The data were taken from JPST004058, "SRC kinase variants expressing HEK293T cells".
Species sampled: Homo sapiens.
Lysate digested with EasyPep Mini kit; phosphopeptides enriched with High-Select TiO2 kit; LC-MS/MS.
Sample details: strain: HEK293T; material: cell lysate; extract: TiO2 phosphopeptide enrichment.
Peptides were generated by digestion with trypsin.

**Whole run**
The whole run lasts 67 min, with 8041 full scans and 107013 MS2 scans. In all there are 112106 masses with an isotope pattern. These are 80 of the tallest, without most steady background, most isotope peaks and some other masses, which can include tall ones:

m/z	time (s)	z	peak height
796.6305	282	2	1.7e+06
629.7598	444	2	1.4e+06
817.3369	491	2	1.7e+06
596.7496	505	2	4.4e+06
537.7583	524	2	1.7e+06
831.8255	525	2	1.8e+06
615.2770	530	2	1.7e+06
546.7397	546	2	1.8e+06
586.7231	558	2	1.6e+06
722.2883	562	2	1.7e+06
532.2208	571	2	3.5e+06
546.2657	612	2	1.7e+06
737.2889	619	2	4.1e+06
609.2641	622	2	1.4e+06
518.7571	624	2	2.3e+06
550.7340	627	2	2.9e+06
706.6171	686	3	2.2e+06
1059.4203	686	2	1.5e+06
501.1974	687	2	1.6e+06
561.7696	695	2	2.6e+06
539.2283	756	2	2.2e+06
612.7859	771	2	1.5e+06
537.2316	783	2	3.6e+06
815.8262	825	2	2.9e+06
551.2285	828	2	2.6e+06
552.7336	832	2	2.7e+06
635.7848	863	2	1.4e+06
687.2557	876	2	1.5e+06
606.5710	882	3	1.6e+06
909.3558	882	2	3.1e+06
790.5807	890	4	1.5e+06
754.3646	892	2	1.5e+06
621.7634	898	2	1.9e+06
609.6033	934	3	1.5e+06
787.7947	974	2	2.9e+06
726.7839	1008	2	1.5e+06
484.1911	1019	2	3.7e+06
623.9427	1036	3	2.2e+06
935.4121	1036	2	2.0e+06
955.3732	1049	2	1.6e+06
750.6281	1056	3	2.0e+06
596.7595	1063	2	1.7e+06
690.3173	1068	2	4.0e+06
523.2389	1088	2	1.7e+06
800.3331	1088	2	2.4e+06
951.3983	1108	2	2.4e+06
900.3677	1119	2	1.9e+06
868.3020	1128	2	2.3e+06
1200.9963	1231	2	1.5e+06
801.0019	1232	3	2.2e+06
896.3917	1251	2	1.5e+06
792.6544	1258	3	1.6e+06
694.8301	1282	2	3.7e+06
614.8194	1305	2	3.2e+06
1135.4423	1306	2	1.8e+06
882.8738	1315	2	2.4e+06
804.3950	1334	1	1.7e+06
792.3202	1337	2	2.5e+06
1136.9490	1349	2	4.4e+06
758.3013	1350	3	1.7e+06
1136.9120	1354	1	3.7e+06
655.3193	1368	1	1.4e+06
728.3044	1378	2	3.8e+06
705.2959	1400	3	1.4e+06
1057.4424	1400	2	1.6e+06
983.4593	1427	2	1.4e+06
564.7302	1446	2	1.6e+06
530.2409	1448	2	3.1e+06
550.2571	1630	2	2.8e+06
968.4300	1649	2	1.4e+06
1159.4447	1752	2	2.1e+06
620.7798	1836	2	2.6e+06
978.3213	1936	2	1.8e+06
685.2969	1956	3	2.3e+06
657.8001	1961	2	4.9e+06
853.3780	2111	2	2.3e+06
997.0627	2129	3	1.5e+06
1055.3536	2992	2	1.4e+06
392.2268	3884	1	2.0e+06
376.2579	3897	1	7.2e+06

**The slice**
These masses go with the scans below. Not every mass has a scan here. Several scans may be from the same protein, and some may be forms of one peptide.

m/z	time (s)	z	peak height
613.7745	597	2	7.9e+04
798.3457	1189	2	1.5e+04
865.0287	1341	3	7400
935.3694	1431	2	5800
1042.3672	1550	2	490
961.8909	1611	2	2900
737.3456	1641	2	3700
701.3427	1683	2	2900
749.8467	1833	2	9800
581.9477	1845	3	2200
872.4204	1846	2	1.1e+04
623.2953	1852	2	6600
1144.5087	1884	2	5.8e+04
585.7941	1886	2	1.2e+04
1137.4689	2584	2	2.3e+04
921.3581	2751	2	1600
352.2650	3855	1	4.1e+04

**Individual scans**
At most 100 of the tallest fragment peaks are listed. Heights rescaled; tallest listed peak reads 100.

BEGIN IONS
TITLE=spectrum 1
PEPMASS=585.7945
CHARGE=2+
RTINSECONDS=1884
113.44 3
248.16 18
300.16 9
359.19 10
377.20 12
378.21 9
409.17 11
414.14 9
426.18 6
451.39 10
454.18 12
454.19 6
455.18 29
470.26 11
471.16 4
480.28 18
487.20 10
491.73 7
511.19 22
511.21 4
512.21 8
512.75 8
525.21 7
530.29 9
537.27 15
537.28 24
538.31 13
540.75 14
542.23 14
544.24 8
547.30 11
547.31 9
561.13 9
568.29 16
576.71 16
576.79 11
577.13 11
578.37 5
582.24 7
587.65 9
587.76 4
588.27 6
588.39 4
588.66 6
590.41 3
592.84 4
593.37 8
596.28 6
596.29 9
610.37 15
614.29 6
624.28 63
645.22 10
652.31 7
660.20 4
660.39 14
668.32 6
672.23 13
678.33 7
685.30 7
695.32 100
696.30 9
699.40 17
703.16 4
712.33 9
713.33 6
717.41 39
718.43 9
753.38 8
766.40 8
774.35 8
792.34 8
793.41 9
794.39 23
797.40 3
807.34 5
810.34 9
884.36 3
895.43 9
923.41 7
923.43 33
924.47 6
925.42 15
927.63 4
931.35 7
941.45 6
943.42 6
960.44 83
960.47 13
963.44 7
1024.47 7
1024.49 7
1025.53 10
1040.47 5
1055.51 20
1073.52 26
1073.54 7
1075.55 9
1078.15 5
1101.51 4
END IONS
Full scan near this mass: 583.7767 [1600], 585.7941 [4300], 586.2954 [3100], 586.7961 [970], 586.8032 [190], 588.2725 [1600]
Labelled peaks: 248.16: y2 +TK | 377.20: y3 +E | 547.31: y5 +AV | 660.39: y6 +L | 717.41: y7 +G | 960.44: y8 +Y[Phospho] | 1073.52: y9 +I | 537.27: y9(2+) | 454.18: b3 +PIY[Phospho] | 511.19: b4 +G | 624.28: b5 +L | 695.32: b6 +A | 794.39: b7 +V | 923.43: b8 +E | 1024.47: b9 +T | 359.19: y3-18 | 530.29: y5-17 | 699.40: y7-18 | 943.42: y8-17 | 1055.51: y9-18 | 426.18: a3 | 895.43: a8 | 576.79: prec-18(2+) | 414.14: int. IY[Phospho]G
Rank 1: PIY[Phospho]GLAVETK [very high, 99%]

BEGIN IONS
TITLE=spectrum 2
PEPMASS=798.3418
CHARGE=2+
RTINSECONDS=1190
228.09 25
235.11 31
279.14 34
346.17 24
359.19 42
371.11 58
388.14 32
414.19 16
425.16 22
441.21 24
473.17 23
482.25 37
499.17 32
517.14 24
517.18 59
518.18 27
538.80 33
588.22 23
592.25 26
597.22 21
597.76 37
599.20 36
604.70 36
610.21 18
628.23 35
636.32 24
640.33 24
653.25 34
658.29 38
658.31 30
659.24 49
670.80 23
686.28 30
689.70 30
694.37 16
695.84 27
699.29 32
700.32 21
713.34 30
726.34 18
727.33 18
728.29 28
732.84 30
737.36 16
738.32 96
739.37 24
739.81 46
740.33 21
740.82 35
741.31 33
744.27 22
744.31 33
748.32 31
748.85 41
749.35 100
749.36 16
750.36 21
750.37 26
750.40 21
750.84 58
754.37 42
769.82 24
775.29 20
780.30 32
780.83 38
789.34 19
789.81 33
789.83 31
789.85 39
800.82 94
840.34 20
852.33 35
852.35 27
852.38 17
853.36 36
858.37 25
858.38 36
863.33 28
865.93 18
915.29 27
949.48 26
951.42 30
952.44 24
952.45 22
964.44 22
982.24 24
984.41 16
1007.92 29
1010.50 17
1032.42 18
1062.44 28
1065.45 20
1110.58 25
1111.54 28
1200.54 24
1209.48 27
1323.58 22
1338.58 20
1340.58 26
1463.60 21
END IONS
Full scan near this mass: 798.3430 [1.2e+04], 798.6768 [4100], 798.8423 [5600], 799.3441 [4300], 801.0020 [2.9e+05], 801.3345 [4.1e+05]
Labelled peaks: 738.32: y6 | 852.35: y7 +N | 951.42: y8 +V | 769.82: y13(2+) | 388.14: b4 | 517.18: b5 +E | 744.31: b7 +QV | 858.37: b8 +N | 640.33: y6-98 | 754.37: y7-98 | 1062.44: y9-17 | 371.11: b4-17 | 499.17: b5-18 | 840.34: b8-18 | 984.41: b10-98 | 1323.58: b13-98 | 749.35: prec-98(2+) | 789.34: prec-18(2+) | 789.83: prec-17(2+)
Rank 1: GSNEEQVNGS[Phospho]PLER [very high, 99%]

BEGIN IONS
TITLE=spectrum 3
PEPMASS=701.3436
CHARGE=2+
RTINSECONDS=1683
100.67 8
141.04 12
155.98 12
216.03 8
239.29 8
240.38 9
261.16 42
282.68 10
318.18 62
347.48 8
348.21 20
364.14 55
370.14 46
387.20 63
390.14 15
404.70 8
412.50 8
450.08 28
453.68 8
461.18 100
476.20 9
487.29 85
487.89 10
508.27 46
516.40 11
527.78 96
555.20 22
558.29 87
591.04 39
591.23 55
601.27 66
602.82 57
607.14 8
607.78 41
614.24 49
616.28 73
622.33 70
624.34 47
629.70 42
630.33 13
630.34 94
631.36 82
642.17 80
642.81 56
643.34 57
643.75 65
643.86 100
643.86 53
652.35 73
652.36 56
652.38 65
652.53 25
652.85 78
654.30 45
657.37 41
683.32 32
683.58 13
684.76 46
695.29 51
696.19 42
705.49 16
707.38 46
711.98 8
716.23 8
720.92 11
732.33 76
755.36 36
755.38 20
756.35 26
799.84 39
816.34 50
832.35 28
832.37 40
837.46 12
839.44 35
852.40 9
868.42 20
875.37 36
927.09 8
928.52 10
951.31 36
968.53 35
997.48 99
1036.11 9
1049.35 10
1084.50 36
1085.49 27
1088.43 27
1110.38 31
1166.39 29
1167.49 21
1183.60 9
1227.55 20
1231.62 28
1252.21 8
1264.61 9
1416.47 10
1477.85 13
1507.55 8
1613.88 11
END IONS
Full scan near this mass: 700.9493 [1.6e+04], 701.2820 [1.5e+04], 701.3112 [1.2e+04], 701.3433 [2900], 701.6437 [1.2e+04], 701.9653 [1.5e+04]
Labelled peaks: 487.29: y4 | 654.30: y5 +S[Phospho] | 868.42: y7 +IT | 997.48: y8 +E | 1084.50: y9 +S | 616.28: y10(2+) +F | 318.18: b3 +VAF | 1227.55: b11 | 657.37: y6-98 | 607.78: y10-17(2+) | 602.82: y11-98(2+) | 642.81: y11-18(2+) | 387.20: b4-18 | 652.35: prec-98(2+) | 364.14: int. FSE
Rank 1: VAFSEITS[Phospho]PSKR [high, 90%]; alternatively VAFSEIT[Phospho]SPSKR [very low, 5%]
Localization is not certain.

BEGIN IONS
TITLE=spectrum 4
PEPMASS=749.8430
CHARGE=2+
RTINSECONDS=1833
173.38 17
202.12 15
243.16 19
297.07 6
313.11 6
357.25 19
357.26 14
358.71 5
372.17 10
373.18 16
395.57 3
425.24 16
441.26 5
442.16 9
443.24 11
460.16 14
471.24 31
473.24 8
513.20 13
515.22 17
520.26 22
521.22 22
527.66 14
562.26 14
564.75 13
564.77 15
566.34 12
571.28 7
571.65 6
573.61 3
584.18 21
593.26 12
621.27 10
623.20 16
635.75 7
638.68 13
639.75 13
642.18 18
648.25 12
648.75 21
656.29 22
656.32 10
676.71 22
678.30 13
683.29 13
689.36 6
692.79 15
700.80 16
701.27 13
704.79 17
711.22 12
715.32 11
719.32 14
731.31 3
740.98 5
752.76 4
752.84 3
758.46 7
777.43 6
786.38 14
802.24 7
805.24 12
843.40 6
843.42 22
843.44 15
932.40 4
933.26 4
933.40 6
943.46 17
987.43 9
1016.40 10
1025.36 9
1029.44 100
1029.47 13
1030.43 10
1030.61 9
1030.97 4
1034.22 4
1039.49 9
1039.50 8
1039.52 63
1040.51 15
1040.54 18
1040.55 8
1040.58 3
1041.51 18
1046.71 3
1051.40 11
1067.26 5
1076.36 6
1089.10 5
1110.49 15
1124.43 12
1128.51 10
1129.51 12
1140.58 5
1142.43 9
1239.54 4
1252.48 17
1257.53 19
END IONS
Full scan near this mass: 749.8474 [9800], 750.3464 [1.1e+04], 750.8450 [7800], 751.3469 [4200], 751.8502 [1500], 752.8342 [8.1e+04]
Labelled peaks: 357.25: y3 +PIK | 786.38: y6 +Y[Phospho]SV | 843.40: y7 +G | 1039.52: y9 +PV | 520.26: y9(2+) | 1140.58: y10 +T | 460.16: b5 | 656.29: b7 +PV | 1142.43: b11 | 442.16: b5-18 | 1025.36: b10-18 | 1124.43: b11-18
Rank 1: AGDDTPVGY[Phospho]SVPIK [low, 50%]

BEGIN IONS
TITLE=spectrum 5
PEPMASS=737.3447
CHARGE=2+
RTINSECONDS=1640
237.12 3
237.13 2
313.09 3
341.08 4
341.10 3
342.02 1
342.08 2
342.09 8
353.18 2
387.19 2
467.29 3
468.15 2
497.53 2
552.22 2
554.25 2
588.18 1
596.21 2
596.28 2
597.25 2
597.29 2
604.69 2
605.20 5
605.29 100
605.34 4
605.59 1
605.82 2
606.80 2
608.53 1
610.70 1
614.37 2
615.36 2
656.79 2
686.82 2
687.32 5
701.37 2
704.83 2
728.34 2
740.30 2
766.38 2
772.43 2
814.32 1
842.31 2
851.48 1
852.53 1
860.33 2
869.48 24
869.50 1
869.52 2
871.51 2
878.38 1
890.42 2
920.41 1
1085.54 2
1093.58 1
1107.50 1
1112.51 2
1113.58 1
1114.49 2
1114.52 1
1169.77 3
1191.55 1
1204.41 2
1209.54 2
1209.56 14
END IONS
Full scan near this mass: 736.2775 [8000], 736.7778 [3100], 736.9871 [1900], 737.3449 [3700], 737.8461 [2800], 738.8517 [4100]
Labelled peaks: 614.37: y5 | 772.43: y7 +GT | 869.48: y8 +P | 1112.51: y9 +Y[Phospho] | 1209.56: y10 +P | 605.29: y10(2+) | 686.82: y11(2+) +Y | 605.20: b4 | 387.19: y3-17 | 851.48: y8-18 | 1191.55: y10-18 | 596.28: y10-18(2+) | 842.31: b7-18 | 728.34: prec-18(2+) | 353.18: int. PGTP | 596.21: int. PY[Phospho]PGT
Rank 1: TYPY[Phospho]PGTPITQR [very high, 99%]

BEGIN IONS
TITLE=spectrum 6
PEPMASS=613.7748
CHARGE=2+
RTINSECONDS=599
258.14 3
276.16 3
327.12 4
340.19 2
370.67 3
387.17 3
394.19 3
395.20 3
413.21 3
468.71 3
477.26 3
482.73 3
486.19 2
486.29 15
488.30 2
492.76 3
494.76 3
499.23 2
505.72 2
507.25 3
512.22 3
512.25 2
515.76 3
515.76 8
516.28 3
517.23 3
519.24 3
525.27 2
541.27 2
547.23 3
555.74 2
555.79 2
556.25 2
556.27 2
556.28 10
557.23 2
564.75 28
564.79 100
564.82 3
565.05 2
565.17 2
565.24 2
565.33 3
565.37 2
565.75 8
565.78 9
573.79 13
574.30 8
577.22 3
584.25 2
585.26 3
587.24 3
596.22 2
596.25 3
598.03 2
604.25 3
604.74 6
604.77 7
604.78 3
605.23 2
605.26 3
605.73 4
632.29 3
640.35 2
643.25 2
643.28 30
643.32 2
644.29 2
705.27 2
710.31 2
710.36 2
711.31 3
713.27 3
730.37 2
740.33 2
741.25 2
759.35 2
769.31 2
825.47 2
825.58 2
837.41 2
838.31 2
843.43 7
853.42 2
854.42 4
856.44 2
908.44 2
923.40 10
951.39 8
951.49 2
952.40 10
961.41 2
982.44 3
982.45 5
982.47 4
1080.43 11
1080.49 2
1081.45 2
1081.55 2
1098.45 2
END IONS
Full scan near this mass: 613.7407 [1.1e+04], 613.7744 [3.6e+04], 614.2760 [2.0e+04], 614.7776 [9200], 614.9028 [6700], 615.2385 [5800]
Labelled peaks: 276.16: y2 +EK | 486.29: y4 +PI | 710.31: y6 +GS[Phospho] | 585.26: y10(2+) | 517.23: b5 | 741.25: b7 +GS[Phospho] | 838.31: b8 +P | 951.39: b9 +I | 1080.43: b10 +E | 258.14: y2-18 | 492.76: y9-98(2+) | 499.23: b5-18 | 556.25: b6-18 | 557.23: b6-17 | 643.28: b7-98 | 740.33: b8-98 | 370.67: b8-98(2+) | 853.42: b9-98 | 982.45: b10-98 | 923.40: a9 | 564.79: prec-98(2+) | 604.77: prec-18(2+) | 605.26: prec-17(2+) | 340.19: int. PIE
Rank 1: GSSERGS[Phospho]PIEK [high, 95%]

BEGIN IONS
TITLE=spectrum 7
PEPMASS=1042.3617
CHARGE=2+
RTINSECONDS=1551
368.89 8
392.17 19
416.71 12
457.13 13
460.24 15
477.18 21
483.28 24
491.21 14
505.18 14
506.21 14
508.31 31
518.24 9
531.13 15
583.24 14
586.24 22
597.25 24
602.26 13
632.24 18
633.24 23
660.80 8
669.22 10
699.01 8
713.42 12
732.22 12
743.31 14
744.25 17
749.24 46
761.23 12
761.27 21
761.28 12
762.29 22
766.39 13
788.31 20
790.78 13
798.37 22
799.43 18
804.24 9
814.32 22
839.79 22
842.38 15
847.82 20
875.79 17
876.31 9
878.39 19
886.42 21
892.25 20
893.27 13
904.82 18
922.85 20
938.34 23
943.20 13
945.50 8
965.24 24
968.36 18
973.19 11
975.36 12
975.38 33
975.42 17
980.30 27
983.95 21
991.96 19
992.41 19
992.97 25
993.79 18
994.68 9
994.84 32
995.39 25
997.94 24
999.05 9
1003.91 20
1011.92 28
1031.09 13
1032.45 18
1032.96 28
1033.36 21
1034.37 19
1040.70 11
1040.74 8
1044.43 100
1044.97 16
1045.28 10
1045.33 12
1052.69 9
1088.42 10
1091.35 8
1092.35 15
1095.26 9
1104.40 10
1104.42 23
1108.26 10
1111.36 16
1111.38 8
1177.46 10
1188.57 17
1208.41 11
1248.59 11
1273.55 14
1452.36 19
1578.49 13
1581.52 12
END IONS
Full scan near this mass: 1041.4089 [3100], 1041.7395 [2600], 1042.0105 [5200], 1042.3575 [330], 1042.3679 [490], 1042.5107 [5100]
Labelled peaks: 392.17: y3 +C[Carbamidomethyl]GR | 506.21: y4 +N | 749.24: y5 +Y[Phospho] | 980.30: y7 +AC[Carbamidomethyl] | 1208.41: y9 +VE | 790.78: y12(2+) +QED | 904.82: y14(2+) +DL | 632.24: b5 | 761.27: b6 +E | 876.31: b7 +D | 975.36: b8 +V | 1104.42: b9 +E | 1578.49: b12 +AC[Carbamidomethyl]Y[Phospho] | 732.22: y5-17 | 892.25: y6-17 | 1091.35: y8-18 | 744.25: b6-17 | 1033.36: prec-18(2+)
Rank 1: DC[Carbamidomethyl]DLQEDVEAC[Carbamidomethyl]Y[Phospho]NC[Carbamidomethyl]GR [very high, 99%]

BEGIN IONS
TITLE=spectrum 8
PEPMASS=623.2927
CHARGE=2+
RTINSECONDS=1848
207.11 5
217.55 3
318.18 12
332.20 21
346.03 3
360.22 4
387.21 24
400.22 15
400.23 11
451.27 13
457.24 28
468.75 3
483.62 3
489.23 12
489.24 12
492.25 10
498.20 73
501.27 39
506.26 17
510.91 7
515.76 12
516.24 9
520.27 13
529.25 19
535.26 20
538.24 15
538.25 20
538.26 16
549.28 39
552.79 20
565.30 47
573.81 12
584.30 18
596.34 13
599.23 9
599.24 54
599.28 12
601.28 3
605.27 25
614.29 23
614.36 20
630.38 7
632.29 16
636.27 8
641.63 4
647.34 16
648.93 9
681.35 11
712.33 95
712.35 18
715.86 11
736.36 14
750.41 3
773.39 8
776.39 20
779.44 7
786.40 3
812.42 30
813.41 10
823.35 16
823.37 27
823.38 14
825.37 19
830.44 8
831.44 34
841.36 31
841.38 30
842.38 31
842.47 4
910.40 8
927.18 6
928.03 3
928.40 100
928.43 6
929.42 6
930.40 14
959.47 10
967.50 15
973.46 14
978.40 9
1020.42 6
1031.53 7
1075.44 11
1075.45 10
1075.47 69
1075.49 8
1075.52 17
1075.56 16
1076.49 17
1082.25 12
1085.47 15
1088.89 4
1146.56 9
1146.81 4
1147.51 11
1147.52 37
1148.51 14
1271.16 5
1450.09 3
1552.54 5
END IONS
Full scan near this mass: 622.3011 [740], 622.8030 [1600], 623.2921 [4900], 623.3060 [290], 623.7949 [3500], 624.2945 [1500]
Against scan 3, this peptide measures about 156.10 Da lighter. The peaks in common include scan 3's b3. Moved by the same mass, divided by the ion's charge: scan 3's y5 to 498.20 (y4 here), y7 to 712.33 (y6 here), y8 to 841.38 (y7 here), y9 to 928.40 (y8 here), y10(2+) to 538.24 (y9(2+) here).
Labelled peaks: 498.20: y4 | 599.24: y5 +T | 712.33: y6 +I | 841.38: y7 +E | 928.40: y8 +S | 1075.47: y9 +F | 538.24: y9(2+) | 318.18: b3 +VAF | 647.34: b6 +SEI | 400.22: y4-98 | 501.27: y5-98 | 614.36: y6-98 | 823.37: y7-18 | 614.29: prec-18(2+) | 842.38: y7 M+1
Rank 1: VAFSEITSPS[Phospho]K [moderate, 65%]; alternatively VAFSEITS[Phospho]PSK [very low, 35%]
Localization is not certain.

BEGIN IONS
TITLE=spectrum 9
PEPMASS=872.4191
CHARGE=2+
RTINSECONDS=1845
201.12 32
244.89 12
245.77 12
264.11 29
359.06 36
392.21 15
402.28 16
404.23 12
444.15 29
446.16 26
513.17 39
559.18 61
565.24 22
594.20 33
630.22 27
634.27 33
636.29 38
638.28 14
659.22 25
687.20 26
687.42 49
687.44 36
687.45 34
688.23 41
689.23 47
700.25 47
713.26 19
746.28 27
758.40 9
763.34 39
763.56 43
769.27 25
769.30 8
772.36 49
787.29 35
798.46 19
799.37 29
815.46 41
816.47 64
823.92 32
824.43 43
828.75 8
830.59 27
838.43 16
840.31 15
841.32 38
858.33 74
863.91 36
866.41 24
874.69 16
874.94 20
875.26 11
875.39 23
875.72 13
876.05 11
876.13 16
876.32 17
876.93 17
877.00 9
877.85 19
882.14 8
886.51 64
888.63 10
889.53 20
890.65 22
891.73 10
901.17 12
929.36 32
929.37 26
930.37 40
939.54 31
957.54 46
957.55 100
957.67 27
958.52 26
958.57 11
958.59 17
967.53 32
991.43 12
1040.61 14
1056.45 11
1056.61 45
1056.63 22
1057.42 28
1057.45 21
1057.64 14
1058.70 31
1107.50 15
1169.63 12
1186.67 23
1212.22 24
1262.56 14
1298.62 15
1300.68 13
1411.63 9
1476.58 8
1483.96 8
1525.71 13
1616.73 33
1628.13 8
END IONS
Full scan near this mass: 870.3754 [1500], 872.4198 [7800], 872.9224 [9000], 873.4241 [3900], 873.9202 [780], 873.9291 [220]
Labelled peaks: 402.28: y3 +VRK | 687.42: y6 +GEV | 815.46: y7 +Q | 886.51: y8 +A | 957.55: y9 +A | 1056.61: y10 +V | 1300.68: y12 +DE | 772.36: y13(2+) +Y[Phospho] | 201.12: b2 +SL | 444.15: b3 +Y[Phospho] | 559.18: b4 +D | 688.23: b5 +E | 787.29: b6 +V | 858.33: b7 +A | 929.37: b8 +A | 1057.42: b9 +Q | 799.37: b14(2+) | 798.46: y7-17 | 939.54: y9-18 | 1525.71: y13-18 | 769.27: b6-18 | 840.31: b7-18 | 863.91: prec-17(2+)
Rank 1: SLY[Phospho]DEVAAQGEVVRK [very high, 99%]

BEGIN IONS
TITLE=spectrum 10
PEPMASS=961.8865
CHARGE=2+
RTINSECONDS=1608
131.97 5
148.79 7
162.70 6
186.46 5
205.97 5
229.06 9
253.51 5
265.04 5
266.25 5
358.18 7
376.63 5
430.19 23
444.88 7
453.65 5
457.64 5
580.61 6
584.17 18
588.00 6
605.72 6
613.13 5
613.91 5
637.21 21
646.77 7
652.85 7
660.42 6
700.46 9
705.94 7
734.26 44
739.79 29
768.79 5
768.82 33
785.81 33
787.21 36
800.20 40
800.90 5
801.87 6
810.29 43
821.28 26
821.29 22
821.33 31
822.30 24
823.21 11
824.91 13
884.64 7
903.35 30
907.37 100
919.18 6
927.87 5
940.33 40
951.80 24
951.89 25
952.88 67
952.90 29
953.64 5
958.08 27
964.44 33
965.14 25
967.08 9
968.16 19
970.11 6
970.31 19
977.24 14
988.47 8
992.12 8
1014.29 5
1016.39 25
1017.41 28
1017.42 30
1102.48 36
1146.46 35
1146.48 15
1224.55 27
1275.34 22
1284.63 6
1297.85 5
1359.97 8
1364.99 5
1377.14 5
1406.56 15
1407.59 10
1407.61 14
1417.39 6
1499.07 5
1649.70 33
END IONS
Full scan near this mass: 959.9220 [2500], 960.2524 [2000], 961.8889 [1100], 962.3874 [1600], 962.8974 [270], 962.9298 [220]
Labelled peaks: 637.21: y4 | 734.26: y5 +P | 821.29: y6 +S | 1017.41: y8 +PV | 1146.46: y9 +E | 1406.56: y11 +PY | 1102.48: b9 | 952.88: prec-18(2+)
Rank 1: IC[Carbamidomethyl]DQPYEPVSPY[Phospho]SC[Carbamidomethyl]K [low, 60%]

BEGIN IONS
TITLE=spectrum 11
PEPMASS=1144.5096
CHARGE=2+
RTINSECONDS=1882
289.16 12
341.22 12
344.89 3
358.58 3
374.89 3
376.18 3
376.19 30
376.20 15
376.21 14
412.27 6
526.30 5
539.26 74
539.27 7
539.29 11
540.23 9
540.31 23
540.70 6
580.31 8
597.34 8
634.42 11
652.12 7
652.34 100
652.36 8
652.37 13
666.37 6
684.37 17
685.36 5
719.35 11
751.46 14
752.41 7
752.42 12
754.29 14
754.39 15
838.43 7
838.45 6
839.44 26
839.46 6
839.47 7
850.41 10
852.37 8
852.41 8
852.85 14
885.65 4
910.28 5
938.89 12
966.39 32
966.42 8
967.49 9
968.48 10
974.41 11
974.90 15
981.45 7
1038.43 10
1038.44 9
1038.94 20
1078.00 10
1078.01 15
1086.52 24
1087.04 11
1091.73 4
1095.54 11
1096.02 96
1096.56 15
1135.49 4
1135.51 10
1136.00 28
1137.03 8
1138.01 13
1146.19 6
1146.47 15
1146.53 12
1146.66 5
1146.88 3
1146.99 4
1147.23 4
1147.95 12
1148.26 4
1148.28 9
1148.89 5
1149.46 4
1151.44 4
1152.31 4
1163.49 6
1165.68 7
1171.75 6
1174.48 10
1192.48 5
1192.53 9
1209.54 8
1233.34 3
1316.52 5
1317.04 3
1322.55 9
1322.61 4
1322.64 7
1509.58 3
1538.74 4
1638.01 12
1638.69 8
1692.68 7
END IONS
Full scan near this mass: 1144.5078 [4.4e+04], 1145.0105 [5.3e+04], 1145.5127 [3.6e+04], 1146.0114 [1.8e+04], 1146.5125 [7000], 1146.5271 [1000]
Labelled peaks: 289.16: y2 +NR | 376.19: y3 +S | 539.26: y4 +Y | 652.34: y5 +L | 838.45: y7 +SV | 967.49: y8 +E | 1322.61: y11 +PEE | 938.89: y16(2+) | 974.41: y17(2+) +A | 1038.43: y18(2+) +Q | 341.22: b3 +VLQ | 540.31: b5 +AQ | 597.34: b6 +G | 684.37: b7 +S | 966.39: b9 +S[Phospho]D | 1192.48: b11 +PE | 580.31: b6-17 | 1174.48: b11-18 | 1095.54: prec-98(2+) | 1135.51: prec-18(2+) | 1136.00: prec-17(2+) | 839.46: y7 M+1 | 968.48: y8 M+1 | 974.90: y17(2+) M+1 | 1038.94: y18(2+) M+1
Rank 1: VLQAQGSS[Phospho]DPEEESVLYSNR [high, 85%]; alternatively VLQAQGS[Phospho]SDPEEESVLYSNR [very low, 15%]
Localization is not certain.

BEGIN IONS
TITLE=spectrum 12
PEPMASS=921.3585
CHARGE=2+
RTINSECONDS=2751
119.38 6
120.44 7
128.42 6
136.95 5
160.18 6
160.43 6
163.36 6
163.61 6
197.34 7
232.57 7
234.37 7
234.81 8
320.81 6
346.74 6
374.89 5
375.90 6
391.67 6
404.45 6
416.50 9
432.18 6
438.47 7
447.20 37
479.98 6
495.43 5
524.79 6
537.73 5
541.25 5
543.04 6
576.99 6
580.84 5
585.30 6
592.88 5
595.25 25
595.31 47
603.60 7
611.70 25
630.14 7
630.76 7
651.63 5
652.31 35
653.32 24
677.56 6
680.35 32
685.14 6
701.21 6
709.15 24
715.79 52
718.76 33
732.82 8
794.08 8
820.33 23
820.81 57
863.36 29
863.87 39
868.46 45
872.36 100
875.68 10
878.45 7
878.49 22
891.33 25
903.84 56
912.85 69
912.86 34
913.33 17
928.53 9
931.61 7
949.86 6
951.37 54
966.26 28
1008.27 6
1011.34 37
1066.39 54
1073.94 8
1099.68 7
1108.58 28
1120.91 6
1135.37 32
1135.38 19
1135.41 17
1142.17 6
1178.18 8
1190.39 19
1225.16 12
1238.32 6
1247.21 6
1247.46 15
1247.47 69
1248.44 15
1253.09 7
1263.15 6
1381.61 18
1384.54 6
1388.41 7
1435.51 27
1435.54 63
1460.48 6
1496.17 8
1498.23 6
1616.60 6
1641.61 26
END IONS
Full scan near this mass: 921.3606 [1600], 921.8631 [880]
Labelled peaks: 891.33: y7 | 1247.46: y9 +IY[Phospho] | 1435.54: y11 +GM | 820.33: y13(2+) +GF | 595.25: b6 | 951.37: b8 +IY[Phospho] | 1066.39: b9 +D | 1135.41: b10-18 | 872.36: prec-98(2+) | 912.85: prec-17(2+)
Rank 1: TTGFGMIY[Phospho]DSLDY[Phospho]AK [high, 85%]

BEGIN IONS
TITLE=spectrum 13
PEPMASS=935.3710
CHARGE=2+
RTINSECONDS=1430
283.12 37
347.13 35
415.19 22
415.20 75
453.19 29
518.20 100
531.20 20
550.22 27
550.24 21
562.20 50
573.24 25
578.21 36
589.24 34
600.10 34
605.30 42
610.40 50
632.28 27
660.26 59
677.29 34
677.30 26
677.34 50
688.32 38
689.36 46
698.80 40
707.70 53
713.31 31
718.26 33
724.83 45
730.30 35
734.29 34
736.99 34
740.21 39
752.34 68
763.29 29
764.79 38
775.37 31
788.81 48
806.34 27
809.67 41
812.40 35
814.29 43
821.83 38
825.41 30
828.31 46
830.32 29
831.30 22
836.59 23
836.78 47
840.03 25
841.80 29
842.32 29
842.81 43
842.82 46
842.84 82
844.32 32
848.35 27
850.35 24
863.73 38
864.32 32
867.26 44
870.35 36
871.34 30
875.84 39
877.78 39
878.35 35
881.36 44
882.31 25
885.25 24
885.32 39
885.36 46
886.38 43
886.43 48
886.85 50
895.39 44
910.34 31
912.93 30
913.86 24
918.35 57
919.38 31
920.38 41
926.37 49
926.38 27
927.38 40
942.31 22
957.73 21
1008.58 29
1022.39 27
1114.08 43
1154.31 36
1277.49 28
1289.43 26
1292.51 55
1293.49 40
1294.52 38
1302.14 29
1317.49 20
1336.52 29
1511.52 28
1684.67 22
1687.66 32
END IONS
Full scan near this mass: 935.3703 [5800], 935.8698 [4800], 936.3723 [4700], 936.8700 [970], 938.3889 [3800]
Labelled peaks: 518.20: y3 +Y[Phospho]QK | 688.32: y5 +GL | 848.35: y6 +C[Carbamidomethyl] | 919.38: y7 +A | 1292.51: y10 +VC[Carbamidomethyl]N | 1684.67: y14 | 842.82: y14(2+) | 878.35: y15(2+) +A | 677.29: b7 | 1022.39: b10 +C[Carbamidomethyl]NA | 831.30: y6-17 | 660.26: b7-17 | 886.38: prec-98(2+) | 926.37: prec-18(2+)
Rank 1: NAN[Deamidated]GGYVC[Carbamidomethyl]NAC[Carbamidomethyl]GLY[Phospho]QK [very low, 30%]

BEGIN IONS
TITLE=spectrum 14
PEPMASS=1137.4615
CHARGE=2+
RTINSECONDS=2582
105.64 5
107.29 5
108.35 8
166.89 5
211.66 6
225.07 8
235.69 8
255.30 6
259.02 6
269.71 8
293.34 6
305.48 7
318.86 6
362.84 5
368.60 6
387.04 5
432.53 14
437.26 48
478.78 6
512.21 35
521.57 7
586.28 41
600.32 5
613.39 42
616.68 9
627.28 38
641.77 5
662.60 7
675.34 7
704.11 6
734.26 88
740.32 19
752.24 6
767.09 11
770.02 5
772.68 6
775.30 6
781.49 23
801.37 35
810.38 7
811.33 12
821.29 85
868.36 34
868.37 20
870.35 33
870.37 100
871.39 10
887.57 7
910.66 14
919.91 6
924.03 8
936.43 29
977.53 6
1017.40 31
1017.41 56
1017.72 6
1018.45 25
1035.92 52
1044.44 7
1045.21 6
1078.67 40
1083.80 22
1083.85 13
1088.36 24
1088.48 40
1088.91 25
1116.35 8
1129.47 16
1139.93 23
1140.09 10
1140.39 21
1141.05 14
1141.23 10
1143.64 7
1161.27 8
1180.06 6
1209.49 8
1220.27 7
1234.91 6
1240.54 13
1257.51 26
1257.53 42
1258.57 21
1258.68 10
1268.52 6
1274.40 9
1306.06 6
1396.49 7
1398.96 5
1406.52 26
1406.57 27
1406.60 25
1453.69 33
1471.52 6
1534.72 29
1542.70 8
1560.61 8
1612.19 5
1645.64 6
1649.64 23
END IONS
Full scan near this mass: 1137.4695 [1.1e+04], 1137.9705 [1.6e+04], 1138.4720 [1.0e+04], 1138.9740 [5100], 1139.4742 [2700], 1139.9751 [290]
Labelled peaks: 734.26: y5 | 821.29: y6 +S | 1017.41: y8 +PV | 1406.57: y11 +PYE | 1649.64: y13 +DQ | 740.32: b6 | 868.36: b7 +Q | 1257.53: b10 +PYE | 1088.48: prec-98(2+) | 586.28: int. PYEPV
Rank 1: GFFIC[Carbamidomethyl]DQPYEPVSPY[Phospho]SC[Carbamidomethyl]K [high, 90%]

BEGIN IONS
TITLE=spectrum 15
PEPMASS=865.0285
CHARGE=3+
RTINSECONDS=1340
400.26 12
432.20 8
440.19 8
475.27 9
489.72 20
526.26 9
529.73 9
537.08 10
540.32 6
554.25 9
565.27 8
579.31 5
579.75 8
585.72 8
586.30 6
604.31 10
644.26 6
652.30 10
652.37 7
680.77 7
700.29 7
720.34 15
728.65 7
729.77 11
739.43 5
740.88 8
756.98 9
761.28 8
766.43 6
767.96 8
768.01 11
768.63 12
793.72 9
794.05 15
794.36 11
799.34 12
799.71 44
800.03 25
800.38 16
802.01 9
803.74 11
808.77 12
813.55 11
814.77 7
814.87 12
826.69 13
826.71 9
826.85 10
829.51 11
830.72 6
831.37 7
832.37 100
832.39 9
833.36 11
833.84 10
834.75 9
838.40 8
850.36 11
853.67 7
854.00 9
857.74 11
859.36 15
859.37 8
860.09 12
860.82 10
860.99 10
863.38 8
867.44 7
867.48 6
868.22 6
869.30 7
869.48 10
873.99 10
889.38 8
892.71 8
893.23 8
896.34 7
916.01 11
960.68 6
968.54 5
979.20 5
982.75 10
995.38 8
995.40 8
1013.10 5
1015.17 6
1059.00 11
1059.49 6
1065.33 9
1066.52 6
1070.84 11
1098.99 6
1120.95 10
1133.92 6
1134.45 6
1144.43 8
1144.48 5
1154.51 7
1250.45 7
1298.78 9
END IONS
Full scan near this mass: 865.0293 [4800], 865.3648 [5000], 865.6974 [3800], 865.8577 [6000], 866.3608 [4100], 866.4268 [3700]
Labelled peaks: 604.31: y5 | 440.19: y7(2+) +C[Carbamidomethyl]D | 489.72: y8(2+) +V | 1133.92: y19(2+) | 652.37: b6 | 766.43: b7 +N | 867.48: b8 +T | 995.38: b17(2+) | 586.30: y5-18 | 729.77: y12-98(2+) | 832.37: prec-98(3+) | 859.36: prec-17(3+)
Rank 1: AVRPEVNTVAS[Phospho]S[Phospho]DEVC[Carbamidomethyl]DGDREK [moderate, 80%]; alternatively AVRPEVNT[Phospho]VASS[Phospho]DEVC[Carbamidomethyl]DGDREK [very low, 5%]
Localization is not certain.

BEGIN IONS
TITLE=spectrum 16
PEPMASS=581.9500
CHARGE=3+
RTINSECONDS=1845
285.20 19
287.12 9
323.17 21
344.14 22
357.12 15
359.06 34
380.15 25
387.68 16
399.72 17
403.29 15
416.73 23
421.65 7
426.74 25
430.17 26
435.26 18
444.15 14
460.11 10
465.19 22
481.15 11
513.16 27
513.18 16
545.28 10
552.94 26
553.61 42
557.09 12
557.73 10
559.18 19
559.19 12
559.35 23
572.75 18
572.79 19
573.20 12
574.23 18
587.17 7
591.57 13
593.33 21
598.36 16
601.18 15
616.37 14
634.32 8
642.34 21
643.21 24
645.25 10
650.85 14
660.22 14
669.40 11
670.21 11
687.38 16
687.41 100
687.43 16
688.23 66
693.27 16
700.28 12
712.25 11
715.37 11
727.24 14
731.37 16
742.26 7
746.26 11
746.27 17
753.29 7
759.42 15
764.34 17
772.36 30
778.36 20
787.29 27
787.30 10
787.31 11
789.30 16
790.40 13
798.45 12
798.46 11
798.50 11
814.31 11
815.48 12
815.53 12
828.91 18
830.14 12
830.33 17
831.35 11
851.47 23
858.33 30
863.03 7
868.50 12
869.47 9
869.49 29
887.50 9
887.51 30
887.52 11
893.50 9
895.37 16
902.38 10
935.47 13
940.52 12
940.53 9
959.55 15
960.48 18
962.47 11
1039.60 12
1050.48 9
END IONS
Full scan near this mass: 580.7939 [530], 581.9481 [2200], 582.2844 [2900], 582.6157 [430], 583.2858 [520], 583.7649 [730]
Same neutral mass as scan 9, at another charge and at about the same time. The peaks in common include scan 9's b3, b4, b5, b6, b7, y6, y7 and y13(2+).
Labelled peaks: 687.41: y6 | 815.48: y7 +Q | 593.33: y11(2+) | 650.85: y12(2+) +D | 772.36: y13(2+) +Y[Phospho] | 828.91: y14(2+) +L | 552.94: y14(3+) | 444.15: b3 +SLY[Phospho] | 559.18: b4 +D | 688.23: b5 +E | 787.29: b6 +V | 858.33: b7 +A | 285.20: y2-18 | 669.40: y6-18 | 798.45: y7-17 | 399.72: y7-17(2+) | 868.50: y8-18 | 869.49: y8-17 | 940.52: y9-17 | 1039.60: y10-17 | 642.34: y12-17(2+) | 670.21: b5-18 | 660.22: a5 | 830.33: a7
Rank 1: SLY[Phospho]DEVAAQGEVVRK [very high, 99%]

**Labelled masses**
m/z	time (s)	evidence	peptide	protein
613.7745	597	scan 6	GSSERGS[Phospho]PIEK	TRPS1
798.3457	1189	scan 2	GSNEEQVNGS[Phospho]PLER	TRPS1
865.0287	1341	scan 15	AVRPEVNTVAS[Phospho]S[Phospho]DEVC[Carbamidomethyl]DGDREK (site uncertain)	PHF2
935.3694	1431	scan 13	NAN[Deamidated]GGYVC[Carbamidomethyl]NAC[Carbamidomethyl]GLY[Phospho]QK (only a guess)	TRPS1, if the peptide is right
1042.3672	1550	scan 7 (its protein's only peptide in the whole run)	DC[Carbamidomethyl]DLQEDVEAC[Carbamidomethyl]Y[Phospho]NC[Carbamidomethyl]GR	CNBP (rests on one peptide)
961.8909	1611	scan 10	IC[Carbamidomethyl]DQPYEPVSPY[Phospho]SC[Carbamidomethyl]K (uncertain)	EPRS1, if the peptide is right
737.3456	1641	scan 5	TYPY[Phospho]PGTPITQR	FBXO42
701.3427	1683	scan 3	VAFSEITS[Phospho]PSKR (site uncertain)	ORC1
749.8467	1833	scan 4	AGDDTPVGY[Phospho]SVPIK (uncertain)	TRPS1, if the peptide is right
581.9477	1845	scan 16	SLY[Phospho]DEVAAQGEVVRK	EPRS1
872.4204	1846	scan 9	SLY[Phospho]DEVAAQGEVVRK	EPRS1
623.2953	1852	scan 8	VAFSEITSPS[Phospho]K (site uncertain)	ORC1
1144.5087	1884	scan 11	VLQAQGSS[Phospho]DPEEESVLYSNR (site uncertain)	TOMM34
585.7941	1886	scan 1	PIY[Phospho]GLAVETK	TRPS1
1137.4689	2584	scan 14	GFFIC[Carbamidomethyl]DQPYEPVSPY[Phospho]SC[Carbamidomethyl]K	EPRS1
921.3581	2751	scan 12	TTGFGMIY[Phospho]DSLDY[Phospho]AK	RPS24
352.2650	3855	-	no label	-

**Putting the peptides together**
- Scans 1, 2 and 6: 3 peptides of Zinc finger transcription factor Trps1 (TRPS1, Q9UHF7). These scans cover residues 841-850, 969-982 and 1060-1070 of its 1281 residues. Scans 4 and 13 may belong here too.
- Scans 3 and 8: 2 peptides of Origin recognition complex subunit 1 (ORC1, Q13415). These scans cover residues 266-277 of its 861 residues.
- Scans 9, 14 and 16: 2 peptides of Bifunctional glutamate/proline--tRNA ligase (EPRS1, P07814). These scans cover residues 676-693 and 825-839 of its 1512 residues. Scan 10 may belong here too.